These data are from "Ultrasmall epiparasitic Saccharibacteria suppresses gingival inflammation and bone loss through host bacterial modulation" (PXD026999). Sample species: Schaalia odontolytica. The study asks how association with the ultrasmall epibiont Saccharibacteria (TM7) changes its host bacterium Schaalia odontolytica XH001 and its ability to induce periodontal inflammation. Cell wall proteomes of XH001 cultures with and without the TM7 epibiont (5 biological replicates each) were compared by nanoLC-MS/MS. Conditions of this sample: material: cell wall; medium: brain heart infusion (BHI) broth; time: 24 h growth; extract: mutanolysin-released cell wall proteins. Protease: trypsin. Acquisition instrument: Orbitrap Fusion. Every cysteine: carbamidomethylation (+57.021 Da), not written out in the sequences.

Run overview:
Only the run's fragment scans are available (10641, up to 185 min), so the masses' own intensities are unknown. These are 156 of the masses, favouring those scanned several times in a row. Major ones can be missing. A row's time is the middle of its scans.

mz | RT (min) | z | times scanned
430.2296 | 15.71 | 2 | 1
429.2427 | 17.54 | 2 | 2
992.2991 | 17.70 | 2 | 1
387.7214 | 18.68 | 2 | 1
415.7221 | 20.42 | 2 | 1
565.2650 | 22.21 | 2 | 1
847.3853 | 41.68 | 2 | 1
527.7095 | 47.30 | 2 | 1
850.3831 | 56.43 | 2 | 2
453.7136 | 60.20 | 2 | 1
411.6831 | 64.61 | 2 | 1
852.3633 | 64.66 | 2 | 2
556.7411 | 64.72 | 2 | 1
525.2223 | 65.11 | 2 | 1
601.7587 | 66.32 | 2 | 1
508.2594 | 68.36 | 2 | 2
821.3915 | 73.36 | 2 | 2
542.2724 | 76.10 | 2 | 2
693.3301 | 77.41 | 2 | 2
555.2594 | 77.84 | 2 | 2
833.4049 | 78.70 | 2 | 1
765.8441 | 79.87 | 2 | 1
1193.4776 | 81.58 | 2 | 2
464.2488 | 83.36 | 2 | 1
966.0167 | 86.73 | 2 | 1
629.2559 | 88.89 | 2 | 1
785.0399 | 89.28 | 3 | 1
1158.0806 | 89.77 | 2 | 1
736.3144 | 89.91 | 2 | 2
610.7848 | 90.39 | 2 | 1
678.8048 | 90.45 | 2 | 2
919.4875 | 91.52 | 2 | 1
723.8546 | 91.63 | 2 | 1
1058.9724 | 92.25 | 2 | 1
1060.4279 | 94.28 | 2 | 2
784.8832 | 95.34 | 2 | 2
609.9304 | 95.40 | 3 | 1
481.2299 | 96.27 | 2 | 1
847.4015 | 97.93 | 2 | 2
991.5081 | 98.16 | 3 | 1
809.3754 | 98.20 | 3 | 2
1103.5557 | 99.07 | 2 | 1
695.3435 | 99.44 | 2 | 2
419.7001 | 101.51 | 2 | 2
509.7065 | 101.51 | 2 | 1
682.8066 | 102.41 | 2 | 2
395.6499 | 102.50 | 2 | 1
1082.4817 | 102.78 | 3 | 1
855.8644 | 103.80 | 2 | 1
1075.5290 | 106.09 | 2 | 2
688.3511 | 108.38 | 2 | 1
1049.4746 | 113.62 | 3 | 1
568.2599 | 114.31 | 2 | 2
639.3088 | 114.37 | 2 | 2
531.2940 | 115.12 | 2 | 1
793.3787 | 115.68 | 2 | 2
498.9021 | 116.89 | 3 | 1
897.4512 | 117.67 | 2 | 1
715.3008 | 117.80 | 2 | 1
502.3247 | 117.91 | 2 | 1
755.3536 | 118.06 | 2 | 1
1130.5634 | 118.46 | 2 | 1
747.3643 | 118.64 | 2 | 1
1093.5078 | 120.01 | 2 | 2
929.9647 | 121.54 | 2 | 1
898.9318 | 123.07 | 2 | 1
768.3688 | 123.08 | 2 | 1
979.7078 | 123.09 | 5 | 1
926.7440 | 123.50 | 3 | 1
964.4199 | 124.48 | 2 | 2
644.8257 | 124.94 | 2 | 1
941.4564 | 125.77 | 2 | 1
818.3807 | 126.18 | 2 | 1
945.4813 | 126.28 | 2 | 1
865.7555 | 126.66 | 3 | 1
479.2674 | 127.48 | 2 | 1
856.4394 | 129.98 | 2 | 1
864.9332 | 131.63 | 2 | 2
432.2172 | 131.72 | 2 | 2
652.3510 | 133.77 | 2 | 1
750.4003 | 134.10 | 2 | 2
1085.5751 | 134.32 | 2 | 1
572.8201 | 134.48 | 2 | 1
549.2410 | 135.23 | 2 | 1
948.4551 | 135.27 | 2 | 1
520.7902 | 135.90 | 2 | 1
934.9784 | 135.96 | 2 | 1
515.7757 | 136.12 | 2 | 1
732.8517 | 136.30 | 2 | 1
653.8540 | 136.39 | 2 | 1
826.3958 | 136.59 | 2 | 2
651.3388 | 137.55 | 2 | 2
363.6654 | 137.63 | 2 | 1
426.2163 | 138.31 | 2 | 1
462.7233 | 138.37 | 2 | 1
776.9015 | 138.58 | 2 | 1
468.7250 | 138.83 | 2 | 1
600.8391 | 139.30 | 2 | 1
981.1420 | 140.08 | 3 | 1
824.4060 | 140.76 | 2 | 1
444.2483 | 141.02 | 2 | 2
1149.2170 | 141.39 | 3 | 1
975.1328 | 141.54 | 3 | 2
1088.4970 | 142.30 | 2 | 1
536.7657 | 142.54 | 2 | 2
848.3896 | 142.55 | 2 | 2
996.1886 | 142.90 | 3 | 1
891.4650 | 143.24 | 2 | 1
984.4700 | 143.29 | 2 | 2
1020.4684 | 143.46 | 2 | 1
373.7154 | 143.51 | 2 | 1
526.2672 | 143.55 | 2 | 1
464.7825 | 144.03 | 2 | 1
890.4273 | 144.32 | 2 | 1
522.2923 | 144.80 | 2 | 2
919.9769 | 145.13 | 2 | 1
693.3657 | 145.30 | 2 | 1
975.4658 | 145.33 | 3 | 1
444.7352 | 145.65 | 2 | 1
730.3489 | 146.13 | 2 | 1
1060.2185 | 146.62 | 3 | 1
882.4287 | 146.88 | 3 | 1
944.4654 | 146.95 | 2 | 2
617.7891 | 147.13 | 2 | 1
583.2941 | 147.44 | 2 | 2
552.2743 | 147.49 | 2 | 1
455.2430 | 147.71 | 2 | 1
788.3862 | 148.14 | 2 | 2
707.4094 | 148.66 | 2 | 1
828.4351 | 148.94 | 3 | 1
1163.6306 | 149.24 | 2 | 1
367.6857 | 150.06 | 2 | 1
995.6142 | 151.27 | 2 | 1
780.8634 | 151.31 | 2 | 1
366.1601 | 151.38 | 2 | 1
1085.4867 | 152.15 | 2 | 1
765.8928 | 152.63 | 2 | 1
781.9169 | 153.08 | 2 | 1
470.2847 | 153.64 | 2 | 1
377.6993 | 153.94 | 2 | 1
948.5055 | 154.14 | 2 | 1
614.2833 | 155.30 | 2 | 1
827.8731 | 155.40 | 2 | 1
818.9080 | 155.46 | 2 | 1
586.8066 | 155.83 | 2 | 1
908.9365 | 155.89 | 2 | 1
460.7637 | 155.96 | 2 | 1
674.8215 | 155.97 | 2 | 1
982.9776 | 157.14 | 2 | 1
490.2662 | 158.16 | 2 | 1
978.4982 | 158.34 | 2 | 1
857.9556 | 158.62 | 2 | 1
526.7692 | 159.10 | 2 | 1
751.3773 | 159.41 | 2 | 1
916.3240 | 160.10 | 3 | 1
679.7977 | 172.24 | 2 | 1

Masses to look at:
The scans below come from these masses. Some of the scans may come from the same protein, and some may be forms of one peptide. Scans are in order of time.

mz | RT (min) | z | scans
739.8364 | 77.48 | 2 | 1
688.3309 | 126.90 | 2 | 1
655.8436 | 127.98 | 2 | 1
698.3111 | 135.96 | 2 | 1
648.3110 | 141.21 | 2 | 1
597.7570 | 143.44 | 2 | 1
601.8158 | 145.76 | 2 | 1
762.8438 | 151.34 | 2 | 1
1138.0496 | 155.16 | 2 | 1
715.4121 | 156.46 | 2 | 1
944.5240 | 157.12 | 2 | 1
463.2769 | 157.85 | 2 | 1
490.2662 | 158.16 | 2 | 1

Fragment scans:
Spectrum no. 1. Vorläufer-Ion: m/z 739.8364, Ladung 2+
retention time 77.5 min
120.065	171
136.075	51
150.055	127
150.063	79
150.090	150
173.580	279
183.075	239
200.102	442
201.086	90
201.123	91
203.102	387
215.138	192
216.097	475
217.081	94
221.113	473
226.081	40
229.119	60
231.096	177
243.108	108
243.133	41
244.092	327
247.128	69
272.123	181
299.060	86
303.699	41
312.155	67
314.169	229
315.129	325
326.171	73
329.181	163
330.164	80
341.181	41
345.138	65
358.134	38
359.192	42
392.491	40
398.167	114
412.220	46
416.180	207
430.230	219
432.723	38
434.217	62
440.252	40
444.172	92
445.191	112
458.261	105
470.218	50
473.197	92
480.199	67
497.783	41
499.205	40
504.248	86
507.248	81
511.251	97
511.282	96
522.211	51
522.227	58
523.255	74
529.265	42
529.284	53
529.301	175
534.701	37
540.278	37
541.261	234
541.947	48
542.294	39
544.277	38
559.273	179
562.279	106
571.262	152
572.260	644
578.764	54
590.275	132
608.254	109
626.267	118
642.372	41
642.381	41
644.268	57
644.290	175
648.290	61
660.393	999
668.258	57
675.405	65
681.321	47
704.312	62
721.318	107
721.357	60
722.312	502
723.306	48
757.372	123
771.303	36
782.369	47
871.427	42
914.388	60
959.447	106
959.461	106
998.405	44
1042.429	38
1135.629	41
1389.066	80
Top hit: AQDTLDLNQDGSTT, secure
Fragment ions: 120.065 y1 | 183.075 b2-NH3 | 200.102 b2 | 203.102 y2-H2O | 221.113 y2 | 312.155 internal DTL-H2O | 315.129 b3 | 330.164 internal DTL | 345.138 internal QDT | 358.134 internal NQD | 398.167 b4-H2O | 416.180 b4 | 445.191 internal DTLD | 480.199 y5 | 511.251 b5-H2O | 529.265 b5 | 608.254 y6 | 626.267 b6-H2O | 644.290 b6 | 757.372 b7 | 871.427 b8

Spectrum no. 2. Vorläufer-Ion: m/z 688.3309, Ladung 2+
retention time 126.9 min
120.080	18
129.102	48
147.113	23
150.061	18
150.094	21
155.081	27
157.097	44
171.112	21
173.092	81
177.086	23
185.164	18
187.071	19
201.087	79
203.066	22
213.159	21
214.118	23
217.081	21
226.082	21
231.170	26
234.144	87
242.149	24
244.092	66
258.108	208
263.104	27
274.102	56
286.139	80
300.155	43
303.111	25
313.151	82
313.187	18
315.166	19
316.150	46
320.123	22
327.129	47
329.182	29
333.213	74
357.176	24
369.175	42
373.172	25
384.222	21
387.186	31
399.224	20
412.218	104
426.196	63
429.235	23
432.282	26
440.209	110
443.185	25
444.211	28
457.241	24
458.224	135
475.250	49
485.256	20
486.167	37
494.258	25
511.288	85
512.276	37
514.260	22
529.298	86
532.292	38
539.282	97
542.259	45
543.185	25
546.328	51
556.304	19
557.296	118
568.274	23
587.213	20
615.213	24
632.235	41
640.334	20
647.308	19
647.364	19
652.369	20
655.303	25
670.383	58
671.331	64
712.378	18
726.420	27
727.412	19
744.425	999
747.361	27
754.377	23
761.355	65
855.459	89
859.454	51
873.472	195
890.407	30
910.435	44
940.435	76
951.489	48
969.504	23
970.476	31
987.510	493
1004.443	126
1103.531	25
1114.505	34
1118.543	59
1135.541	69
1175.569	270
Top hit: AEGMNEPTNVVSK, secure
Fragment ions: 129.102 y1-H2O | 147.113 y1 | 173.092 a2 | 187.071 internal EG | 201.087 b2 | 214.118 internal NV | 226.082 internal NE-H2O | 234.144 y2 | 244.092 internal NE | 258.108 b3 | 303.111 internal GMN | 313.151 internal PTN | 313.187 internal NVV | 315.166 internal TNV | 333.213 y3 | 412.218 internal PTNV | 432.282 y4 | 485.256 y9-H2O²⁺ | 486.167 b5-NH3 | 494.258 y9²⁺ | 511.288 internal PTNVV | 529.298 y5-NH3 | 546.328 y5 | 615.213 b6-NH3 | 632.235 b6 | 726.420 y7-H2O | 744.425 y7 | 855.459 y8-H2O | 873.472 y8 | 969.504 y9-H2O | 970.476 y9-NH3 | 987.510 y9 | 1118.543 y10 | 1175.569 y11

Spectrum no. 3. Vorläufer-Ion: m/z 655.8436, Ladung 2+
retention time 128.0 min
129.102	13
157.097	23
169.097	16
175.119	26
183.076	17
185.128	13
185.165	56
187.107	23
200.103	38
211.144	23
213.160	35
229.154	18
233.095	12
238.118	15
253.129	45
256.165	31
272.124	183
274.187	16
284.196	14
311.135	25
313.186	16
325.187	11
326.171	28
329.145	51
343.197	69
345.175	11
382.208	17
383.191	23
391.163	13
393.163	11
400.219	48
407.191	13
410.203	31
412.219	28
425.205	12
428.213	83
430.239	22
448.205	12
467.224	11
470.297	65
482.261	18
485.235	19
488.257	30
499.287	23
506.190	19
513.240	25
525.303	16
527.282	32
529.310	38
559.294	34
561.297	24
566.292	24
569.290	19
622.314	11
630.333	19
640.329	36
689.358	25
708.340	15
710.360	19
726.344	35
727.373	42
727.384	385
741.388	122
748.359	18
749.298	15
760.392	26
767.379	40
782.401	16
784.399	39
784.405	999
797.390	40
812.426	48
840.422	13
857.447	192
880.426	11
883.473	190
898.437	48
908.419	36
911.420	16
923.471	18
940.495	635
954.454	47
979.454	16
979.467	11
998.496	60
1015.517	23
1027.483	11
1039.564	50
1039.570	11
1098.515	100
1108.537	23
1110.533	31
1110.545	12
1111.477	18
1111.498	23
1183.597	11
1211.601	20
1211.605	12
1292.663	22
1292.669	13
Top hit: VGDVGVGPAANQAR, secure
Fragment ions: 129.102 a2 | 157.097 b2 | 169.097 internal PA | 175.119 y1 | 200.103 internal QA | 256.165 internal VGV | 272.124 b3 | 313.186 internal VGVG | 325.187 internal VGPA | 329.145 internal GDVG | 400.219 a5 | 410.203 b5-H2O | 428.213 b5 | 488.257 y4 | 499.287 a6 | 527.282 b6 | 559.294 y5 | 566.292 b7-H2O | 569.290 y12-NH3²⁺ | 630.333 y6 | 710.360 y7-NH3 | 727.384 y7 | 767.379 y8-NH3 | 784.405 y8 | 883.473 y9 | 923.471 y10-NH3 | 940.495 y10 | 1039.564 y11 | 1211.605 y13

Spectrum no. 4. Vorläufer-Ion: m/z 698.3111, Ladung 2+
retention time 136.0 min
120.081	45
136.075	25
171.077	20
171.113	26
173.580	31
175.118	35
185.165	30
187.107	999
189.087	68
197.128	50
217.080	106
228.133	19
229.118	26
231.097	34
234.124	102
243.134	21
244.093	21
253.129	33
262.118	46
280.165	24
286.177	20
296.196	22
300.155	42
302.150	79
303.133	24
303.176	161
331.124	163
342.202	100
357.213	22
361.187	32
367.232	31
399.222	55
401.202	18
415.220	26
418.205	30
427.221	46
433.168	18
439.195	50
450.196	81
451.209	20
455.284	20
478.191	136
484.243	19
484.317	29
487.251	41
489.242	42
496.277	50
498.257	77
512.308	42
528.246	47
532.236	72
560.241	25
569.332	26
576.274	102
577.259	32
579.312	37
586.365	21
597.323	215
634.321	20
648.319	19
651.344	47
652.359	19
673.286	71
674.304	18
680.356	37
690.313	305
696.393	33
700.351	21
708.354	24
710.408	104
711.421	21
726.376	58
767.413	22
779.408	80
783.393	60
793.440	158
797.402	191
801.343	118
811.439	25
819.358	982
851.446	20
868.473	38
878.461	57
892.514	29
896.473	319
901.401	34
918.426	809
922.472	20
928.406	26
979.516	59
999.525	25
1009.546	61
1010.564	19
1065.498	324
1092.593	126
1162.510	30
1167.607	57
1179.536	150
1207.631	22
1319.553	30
Top hit: SENFVENSADGAR, secure
Fragment ions: 120.081 immonium F | 175.118 y1 | 189.087 a2 | 217.080 b2 | 229.118 internal VE | 234.124 internal NF-CO | 244.093 internal EN | 262.118 internal NF | 303.133 a3 | 303.176 y3 | 331.124 b3 | 361.187 internal NFV | 418.205 y4 | 450.196 a4 | 451.209 y9-NH3²⁺ | 478.191 b4 | 489.242 y5 | 560.241 b5-NH3 | 576.274 y6 | 577.259 b5 | 673.286 y7-NH3 | 690.313 y7 | 801.343 y8-H2O | 819.358 y8 | 901.401 y9-NH3 | 918.426 y9 | 1065.498 y10 | 1162.510 y11-NH3 | 1179.536 y11

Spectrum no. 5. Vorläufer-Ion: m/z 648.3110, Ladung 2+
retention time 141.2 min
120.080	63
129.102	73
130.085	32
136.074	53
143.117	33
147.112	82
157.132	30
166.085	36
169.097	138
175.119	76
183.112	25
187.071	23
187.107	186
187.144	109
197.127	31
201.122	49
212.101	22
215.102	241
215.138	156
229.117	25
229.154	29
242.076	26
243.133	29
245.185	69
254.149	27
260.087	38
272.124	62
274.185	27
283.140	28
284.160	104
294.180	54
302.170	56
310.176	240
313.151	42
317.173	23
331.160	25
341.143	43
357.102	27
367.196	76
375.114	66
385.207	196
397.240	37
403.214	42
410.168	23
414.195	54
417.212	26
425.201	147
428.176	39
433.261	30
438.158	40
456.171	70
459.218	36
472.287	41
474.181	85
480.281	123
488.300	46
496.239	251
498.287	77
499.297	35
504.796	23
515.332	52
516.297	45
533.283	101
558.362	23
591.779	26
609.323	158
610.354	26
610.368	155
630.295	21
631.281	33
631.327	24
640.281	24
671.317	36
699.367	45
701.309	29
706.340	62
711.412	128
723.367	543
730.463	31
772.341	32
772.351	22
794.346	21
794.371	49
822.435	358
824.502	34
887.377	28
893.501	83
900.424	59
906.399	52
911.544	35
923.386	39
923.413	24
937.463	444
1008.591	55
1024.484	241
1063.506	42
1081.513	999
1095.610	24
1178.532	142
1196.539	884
Top hit: VDGSDVNLADYK, secure
Fragment ions: 129.102 y1-H2O | 130.085 y1-NH3 | 136.074 immonium Y | 147.112 y1 | 187.071 internal AD | 187.107 a2 | 215.102 b2 | 242.076 internal DGS-H2O | 260.087 internal DGS | 272.124 b3 | 310.176 y2 | 341.143 b4-H2O | 375.114 internal DGSD | 414.195 internal NLAD | 425.201 y3 | 456.171 b5-H2O | 474.181 b5 | 496.239 y4 | 609.323 y5 | 706.340 y6-NH3 | 723.367 y6 | 822.435 y7 | 937.463 y8 | 1024.484 y9 | 1063.506 y10-H2O | 1081.513 y10 | 1178.532 y11-H2O | 1196.539 y11

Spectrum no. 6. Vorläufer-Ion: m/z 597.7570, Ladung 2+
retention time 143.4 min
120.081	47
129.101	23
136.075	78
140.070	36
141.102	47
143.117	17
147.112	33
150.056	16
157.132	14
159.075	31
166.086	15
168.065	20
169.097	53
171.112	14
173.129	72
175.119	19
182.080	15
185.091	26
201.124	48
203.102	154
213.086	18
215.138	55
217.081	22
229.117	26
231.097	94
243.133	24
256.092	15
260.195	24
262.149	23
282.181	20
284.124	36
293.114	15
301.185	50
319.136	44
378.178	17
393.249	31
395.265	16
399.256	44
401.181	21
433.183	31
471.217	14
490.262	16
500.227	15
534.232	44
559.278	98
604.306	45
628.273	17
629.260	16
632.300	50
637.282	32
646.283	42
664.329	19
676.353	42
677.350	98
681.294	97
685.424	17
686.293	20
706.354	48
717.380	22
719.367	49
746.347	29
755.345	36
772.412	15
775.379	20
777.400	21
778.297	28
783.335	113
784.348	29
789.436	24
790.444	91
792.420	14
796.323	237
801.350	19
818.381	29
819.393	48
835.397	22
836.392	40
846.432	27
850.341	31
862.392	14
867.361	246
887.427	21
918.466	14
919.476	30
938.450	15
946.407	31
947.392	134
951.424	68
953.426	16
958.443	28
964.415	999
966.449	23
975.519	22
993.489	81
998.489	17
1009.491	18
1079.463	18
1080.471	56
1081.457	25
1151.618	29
Top hit: TEPADFTNHY, secure
Fragment ions: 120.081 immonium F | 136.075 immonium Y | 141.102 internal PA-CO | 169.097 internal PA | 182.080 y1 | 203.102 a2 | 213.086 b2-H2O | 231.097 b2 | 284.124 internal PAD | 319.136 y2 | 433.183 y3 | 534.232 y4 | 646.283 internal PADFTN | 681.294 y5 | 796.323 y6 | 850.341 y7-NH3 | 867.361 y7 | 946.407 y8-H2O | 947.392 y8-NH3 | 964.415 y8

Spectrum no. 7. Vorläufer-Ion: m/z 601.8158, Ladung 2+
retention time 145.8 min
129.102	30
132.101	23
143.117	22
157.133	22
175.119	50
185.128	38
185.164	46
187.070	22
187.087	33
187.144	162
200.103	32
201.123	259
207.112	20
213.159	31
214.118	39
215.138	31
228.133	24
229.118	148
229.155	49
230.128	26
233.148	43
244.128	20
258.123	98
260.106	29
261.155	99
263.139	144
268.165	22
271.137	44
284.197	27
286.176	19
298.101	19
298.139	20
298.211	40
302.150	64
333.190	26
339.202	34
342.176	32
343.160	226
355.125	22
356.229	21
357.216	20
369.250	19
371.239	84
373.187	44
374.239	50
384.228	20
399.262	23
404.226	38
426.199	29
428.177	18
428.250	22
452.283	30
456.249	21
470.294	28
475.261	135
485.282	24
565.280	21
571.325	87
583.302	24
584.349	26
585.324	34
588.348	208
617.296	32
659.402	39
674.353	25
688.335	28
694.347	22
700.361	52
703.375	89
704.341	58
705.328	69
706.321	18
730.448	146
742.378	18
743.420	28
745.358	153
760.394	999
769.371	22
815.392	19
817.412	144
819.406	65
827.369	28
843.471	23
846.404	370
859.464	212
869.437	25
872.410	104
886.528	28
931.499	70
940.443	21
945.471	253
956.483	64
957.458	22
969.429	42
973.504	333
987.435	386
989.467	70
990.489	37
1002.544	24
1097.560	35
Top hit: DINVGDIAAGTR with an M+1 precursor, secure
Fragment ions: 175.119 y1 | 200.103 internal AAG | 201.123 a2 | 229.118 b2 | 333.190 y3 | 343.160 b3 | 404.226 y4 | 475.261 y5 | 571.325 y6-NH3 | 588.348 y6 | 703.375 y7 | 742.378 y8-H2O | 760.394 y8 | 859.464 y9 | 869.437 b9 | 956.483 y10-NH3 | 973.504 y10

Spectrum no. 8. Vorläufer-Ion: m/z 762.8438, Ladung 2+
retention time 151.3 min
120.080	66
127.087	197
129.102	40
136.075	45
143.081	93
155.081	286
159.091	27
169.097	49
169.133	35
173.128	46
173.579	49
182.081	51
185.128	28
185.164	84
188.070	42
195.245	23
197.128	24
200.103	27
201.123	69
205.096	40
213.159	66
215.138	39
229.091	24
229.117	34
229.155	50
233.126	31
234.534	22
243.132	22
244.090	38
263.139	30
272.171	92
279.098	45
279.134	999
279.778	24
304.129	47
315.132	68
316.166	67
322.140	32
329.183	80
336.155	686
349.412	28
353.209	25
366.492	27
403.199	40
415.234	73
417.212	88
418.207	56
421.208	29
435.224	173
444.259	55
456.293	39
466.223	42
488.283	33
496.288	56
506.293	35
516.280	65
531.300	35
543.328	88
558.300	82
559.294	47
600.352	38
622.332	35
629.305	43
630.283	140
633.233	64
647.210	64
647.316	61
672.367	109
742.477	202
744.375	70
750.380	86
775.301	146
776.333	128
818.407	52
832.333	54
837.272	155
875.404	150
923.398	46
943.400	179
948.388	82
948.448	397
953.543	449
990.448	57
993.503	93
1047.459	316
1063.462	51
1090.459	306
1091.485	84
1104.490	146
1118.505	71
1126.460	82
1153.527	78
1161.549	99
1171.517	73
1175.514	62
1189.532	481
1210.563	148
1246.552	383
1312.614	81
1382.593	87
Top hit: AAGDGCDKPAFVGPY, secure
Fragment ions: 120.080 immonium F | 127.087 internal GP-CO | 136.075 immonium Y | 143.081 b2 | 155.081 internal GP | 169.097 internal PA | 182.081 y1 | 200.103 b3 | 244.090 internal AGD | 279.134 y2 | 315.132 b4 | 316.166 internal PAF | 336.155 y3 | 415.234 internal PAFV | 417.212 y4-H2O | 435.224 y4 | 444.259 internal KPAF | 647.210 b7 | 750.380 y7 | 775.301 b8 | 943.400 b10 | 993.503 y9 | 1090.459 b11 | 1153.527 y10 | 1171.517 b12-H2O | 1189.532 b12 | 1210.563 y11 | 1246.552 b13 | 1382.593 y13

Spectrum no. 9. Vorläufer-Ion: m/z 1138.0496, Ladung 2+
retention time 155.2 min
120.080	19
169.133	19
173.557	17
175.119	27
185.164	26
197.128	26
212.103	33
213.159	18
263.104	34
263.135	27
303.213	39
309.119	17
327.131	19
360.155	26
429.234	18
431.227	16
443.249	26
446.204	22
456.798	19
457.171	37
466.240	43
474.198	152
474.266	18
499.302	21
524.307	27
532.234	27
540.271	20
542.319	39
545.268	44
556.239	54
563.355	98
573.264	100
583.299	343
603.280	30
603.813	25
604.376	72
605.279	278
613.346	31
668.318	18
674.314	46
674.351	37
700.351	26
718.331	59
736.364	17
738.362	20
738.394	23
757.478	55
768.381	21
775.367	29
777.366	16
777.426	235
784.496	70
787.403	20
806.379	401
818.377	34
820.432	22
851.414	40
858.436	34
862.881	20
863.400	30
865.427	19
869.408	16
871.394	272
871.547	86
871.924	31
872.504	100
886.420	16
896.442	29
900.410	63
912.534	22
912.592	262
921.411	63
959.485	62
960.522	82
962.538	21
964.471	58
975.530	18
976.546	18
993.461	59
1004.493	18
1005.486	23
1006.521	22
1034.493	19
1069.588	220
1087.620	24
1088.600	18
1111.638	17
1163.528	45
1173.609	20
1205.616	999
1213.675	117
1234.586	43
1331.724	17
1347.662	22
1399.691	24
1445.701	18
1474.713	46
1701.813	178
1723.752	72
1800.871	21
Top hit: NPDFVPAGEIAEIDPGADGAYR with an M+1 precursor, probable
Fragment ions: 120.080 immonium F | 175.119 y1 | 212.103 b2 | 309.119 b3-H2O | 327.131 b3 | 360.155 internal PDF | 446.204 a4 | 457.171 b4-NH3 | 466.240 y4 | 474.198 b4 | 545.268 a5 | 556.239 b5-NH3 | 573.264 b5 | 806.379 y8 | 851.414 y17²⁺ | 921.411 y9 | 1034.493 y10 | 1163.528 y11 | 1234.586 y12 | 1347.662 y13 | 1701.813 y17 | 1800.871 y18

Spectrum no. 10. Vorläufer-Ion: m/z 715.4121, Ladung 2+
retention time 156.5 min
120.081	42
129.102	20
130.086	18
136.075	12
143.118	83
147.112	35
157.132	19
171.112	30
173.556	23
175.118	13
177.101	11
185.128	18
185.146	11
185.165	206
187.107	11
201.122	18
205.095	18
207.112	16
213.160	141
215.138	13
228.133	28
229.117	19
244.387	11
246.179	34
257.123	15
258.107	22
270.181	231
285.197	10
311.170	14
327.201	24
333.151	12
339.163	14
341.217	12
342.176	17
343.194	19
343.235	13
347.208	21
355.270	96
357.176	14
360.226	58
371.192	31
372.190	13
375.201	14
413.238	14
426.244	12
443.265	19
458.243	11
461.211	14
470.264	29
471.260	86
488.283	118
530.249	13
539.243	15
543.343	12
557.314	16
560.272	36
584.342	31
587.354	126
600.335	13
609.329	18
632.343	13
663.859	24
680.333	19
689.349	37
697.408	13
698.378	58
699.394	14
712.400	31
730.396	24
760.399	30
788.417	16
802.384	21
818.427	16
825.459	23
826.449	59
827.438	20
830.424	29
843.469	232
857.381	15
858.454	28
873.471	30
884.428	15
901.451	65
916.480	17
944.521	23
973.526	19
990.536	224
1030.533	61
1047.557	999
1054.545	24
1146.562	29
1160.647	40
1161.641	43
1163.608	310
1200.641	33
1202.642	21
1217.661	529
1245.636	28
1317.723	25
Top hit: LVGIGFQQVQNVK, secure
Fragment ions: 120.081 immonium F | 129.102 y1-H2O | 130.086 y1-NH3 | 143.118 internal GI-CO | 147.112 y1 | 171.112 internal GI | 177.101 internal GF-CO | 185.165 a2 | 205.095 internal GF | 213.160 b2 | 228.133 internal QV | 246.179 y2 | 257.123 internal QQ | 270.181 b3 | 327.201 internal VGIG | 342.176 internal VQN | 343.194 y3-NH3 | 360.226 y3 | 375.201 internal GIGF | 461.211 internal GFQQ | 471.260 y4-NH3 | 488.283 y4 | 587.354 b6 | 609.329 y11²⁺ | 697.408 b7-H2O | 698.378 b7-NH3 | 825.459 b8-H2O | 826.449 b8-NH3 | 843.469 b8 | 990.536 y8 | 1030.533 y9-NH3 | 1047.557 y9 | 1160.647 y10 | 1161.641 y10 isotope | 1200.641 y11-NH3 | 1217.661 y11

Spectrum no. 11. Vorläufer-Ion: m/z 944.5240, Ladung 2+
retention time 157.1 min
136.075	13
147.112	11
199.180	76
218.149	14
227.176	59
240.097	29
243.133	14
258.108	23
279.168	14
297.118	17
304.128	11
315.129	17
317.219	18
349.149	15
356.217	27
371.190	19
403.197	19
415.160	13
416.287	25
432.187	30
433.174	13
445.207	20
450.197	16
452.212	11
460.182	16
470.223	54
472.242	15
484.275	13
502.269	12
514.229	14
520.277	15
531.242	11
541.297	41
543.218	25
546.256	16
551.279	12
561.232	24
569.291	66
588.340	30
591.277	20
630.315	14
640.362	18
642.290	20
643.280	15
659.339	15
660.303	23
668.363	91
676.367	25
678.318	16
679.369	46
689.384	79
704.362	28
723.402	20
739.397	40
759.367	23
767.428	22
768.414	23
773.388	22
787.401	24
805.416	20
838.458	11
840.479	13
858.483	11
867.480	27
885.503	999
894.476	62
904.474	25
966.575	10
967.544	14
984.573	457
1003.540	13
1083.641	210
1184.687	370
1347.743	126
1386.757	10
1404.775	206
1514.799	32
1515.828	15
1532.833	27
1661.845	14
Top hit: LIEQGYTVVPVTGDVVAK, secure
Fragment ions: 136.075 immonium Y | 147.112 y1 | 199.180 a2 | 218.149 y2 | 227.176 b2 | 240.097 internal EQ-H2O | 243.133 internal IE | 258.108 internal EQ | 297.118 internal EQG-H2O | 315.129 internal EQG | 317.219 y3 | 349.149 internal QGY | 356.217 b3 | 371.190 internal IEQ | 416.287 y4 | 450.197 internal QGYT | 470.223 internal PVTGD | 484.275 b4 | 541.297 b5 | 569.291 internal PVTGDV | 588.340 y6 | 676.367 a6 | 689.384 y7 | 704.362 b6 | 787.401 b7-H2O | 805.416 b7 | 885.503 y9 | 904.474 b8 | 967.544 y10-NH3 | 984.573 y10 | 1003.540 b9 | 1083.641 y11 | 1184.687 y12 | 1347.743 y13 | 1386.757 y14-H2O | 1404.775 y14 | 1532.833 y15

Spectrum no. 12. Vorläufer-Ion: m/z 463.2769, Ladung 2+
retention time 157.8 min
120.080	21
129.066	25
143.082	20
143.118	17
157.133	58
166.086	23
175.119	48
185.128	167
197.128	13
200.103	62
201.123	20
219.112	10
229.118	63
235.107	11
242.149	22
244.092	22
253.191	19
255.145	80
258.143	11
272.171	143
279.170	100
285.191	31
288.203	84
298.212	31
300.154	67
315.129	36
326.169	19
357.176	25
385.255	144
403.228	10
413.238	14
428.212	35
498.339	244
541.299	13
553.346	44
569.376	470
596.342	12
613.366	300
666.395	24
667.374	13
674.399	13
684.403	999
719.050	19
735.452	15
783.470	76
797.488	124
Top hit: GAIDALIPR, secure
Fragment ions: 129.066 b2 | 157.133 internal AI-CO | 175.119 y1 | 185.128 internal AI | 201.123 internal ID-CO | 229.118 internal ID | 242.149 b3 | 255.145 y2-NH3 | 272.171 y2 | 285.191 y5²⁺ | 298.212 internal ALI | 300.154 internal AID | 357.176 b4 | 385.255 y3 | 413.238 internal IDAL | 428.212 b5 | 498.339 y4 | 541.299 b6 | 569.376 y5 | 666.395 y6-H2O | 667.374 y6-NH3 | 684.403 y6 | 797.488 y7

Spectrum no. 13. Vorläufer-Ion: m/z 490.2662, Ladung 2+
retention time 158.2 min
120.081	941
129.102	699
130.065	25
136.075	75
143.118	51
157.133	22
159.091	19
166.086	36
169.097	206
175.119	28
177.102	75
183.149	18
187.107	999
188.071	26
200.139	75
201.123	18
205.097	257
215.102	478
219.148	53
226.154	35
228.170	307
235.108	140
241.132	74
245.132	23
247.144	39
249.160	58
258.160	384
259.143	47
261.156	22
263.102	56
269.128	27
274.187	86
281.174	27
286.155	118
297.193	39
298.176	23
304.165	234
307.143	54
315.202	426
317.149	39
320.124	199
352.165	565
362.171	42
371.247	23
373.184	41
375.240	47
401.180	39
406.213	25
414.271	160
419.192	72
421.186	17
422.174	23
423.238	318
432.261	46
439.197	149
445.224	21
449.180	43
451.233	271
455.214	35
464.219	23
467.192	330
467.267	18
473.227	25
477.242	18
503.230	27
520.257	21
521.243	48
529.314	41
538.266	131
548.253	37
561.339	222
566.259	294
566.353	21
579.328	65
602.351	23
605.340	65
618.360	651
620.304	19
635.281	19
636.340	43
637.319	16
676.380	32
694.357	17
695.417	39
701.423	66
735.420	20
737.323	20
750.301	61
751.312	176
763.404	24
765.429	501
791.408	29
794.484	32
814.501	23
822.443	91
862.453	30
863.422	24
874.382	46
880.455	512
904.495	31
Top hit: VDFGFVKPA, secure
Fragment ions: 120.081 immonium F | 169.097 y2-H2O | 177.102 internal FG-CO | 187.107 y2 | 205.097 internal FG | 215.102 b2 | 219.148 internal FV-CO | 226.154 internal KP | 228.170 internal VK | 235.108 internal DF-CO | 247.144 internal FV | 263.102 internal DF | 281.174 y5²⁺ | 297.193 y3-H2O | 298.176 y3-NH3 | 304.165 internal GFV | 315.202 y3 | 320.124 internal DFG | 352.165 internal FGF | 362.171 b3 | 375.240 internal FVK | 401.180 b4-H2O | 414.271 y4 | 419.192 b4 | 432.261 internal GFVK | 451.233 internal FGFV | 467.192 internal DFGF | 538.266 a5 | 548.253 b5-H2O | 561.339 y5 | 566.259 b5 | 618.360 y6 | 765.429 y7 | 863.422 y8-NH3 | 880.455 y8

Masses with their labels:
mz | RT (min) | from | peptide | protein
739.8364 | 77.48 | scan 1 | AQDTLDLNQDGSTT | Collagen-binding protein (A0A0V8RYJ2)
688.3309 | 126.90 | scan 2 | AEGMNEPTNVVSK | Collagen-binding protein (A0A0V8RYJ2)
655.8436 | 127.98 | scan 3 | VGDVGVGPAANQAR | Collagen-binding protein (A0A0V8RYJ2)
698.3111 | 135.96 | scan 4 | SENFVENSADGAR | Collagen-binding protein (A0A0V8RYJ2)
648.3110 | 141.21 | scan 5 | VDGSDVNLADYK | Collagen-binding protein (A0A0V8RYJ2)
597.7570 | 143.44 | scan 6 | TEPADFTNHY | Collagen-binding protein (A0A0V8RYJ2)
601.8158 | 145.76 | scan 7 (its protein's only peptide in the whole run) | DINVGDIAAGTR with an M+1 precursor | adenosylhomocysteine nucleosidase (A0A0V8RZ92) (rests on one peptide)
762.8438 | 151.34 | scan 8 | AAGDGCDKPAFVGPY | Collagen-binding protein (A0A0V8RYJ2)
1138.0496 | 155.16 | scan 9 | NPDFVPAGEIAEIDPGADGAYR with an M+1 precursor | Collagen-binding protein (A0A0V8RYJ2)
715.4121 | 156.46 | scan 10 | LVGIGFQQVQNVK | Collagen-binding protein (A0A0V8RYJ2)
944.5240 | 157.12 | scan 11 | LIEQGYTVVPVTGDVVAK | Collagen-binding protein (A0A0V8RYJ2)
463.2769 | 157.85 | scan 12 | GAIDALIPR | proA
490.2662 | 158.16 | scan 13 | VDFGFVKPA | Collagen-binding protein (A0A0V8RYJ2)

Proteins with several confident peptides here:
- Scans 1, 2, 3, 4, 5, 6, 8, 9, 10, 11 and 13: 11 peptides of Collagen-binding protein (APY09_01950, A0A0V8RYJ2). These scans cover residues 138-168, 285-297, 364-376, 442-456, 532-541, 752-765, 794-815, 838-851, 1242-1253 and 1290-1298 of its 1951 residues.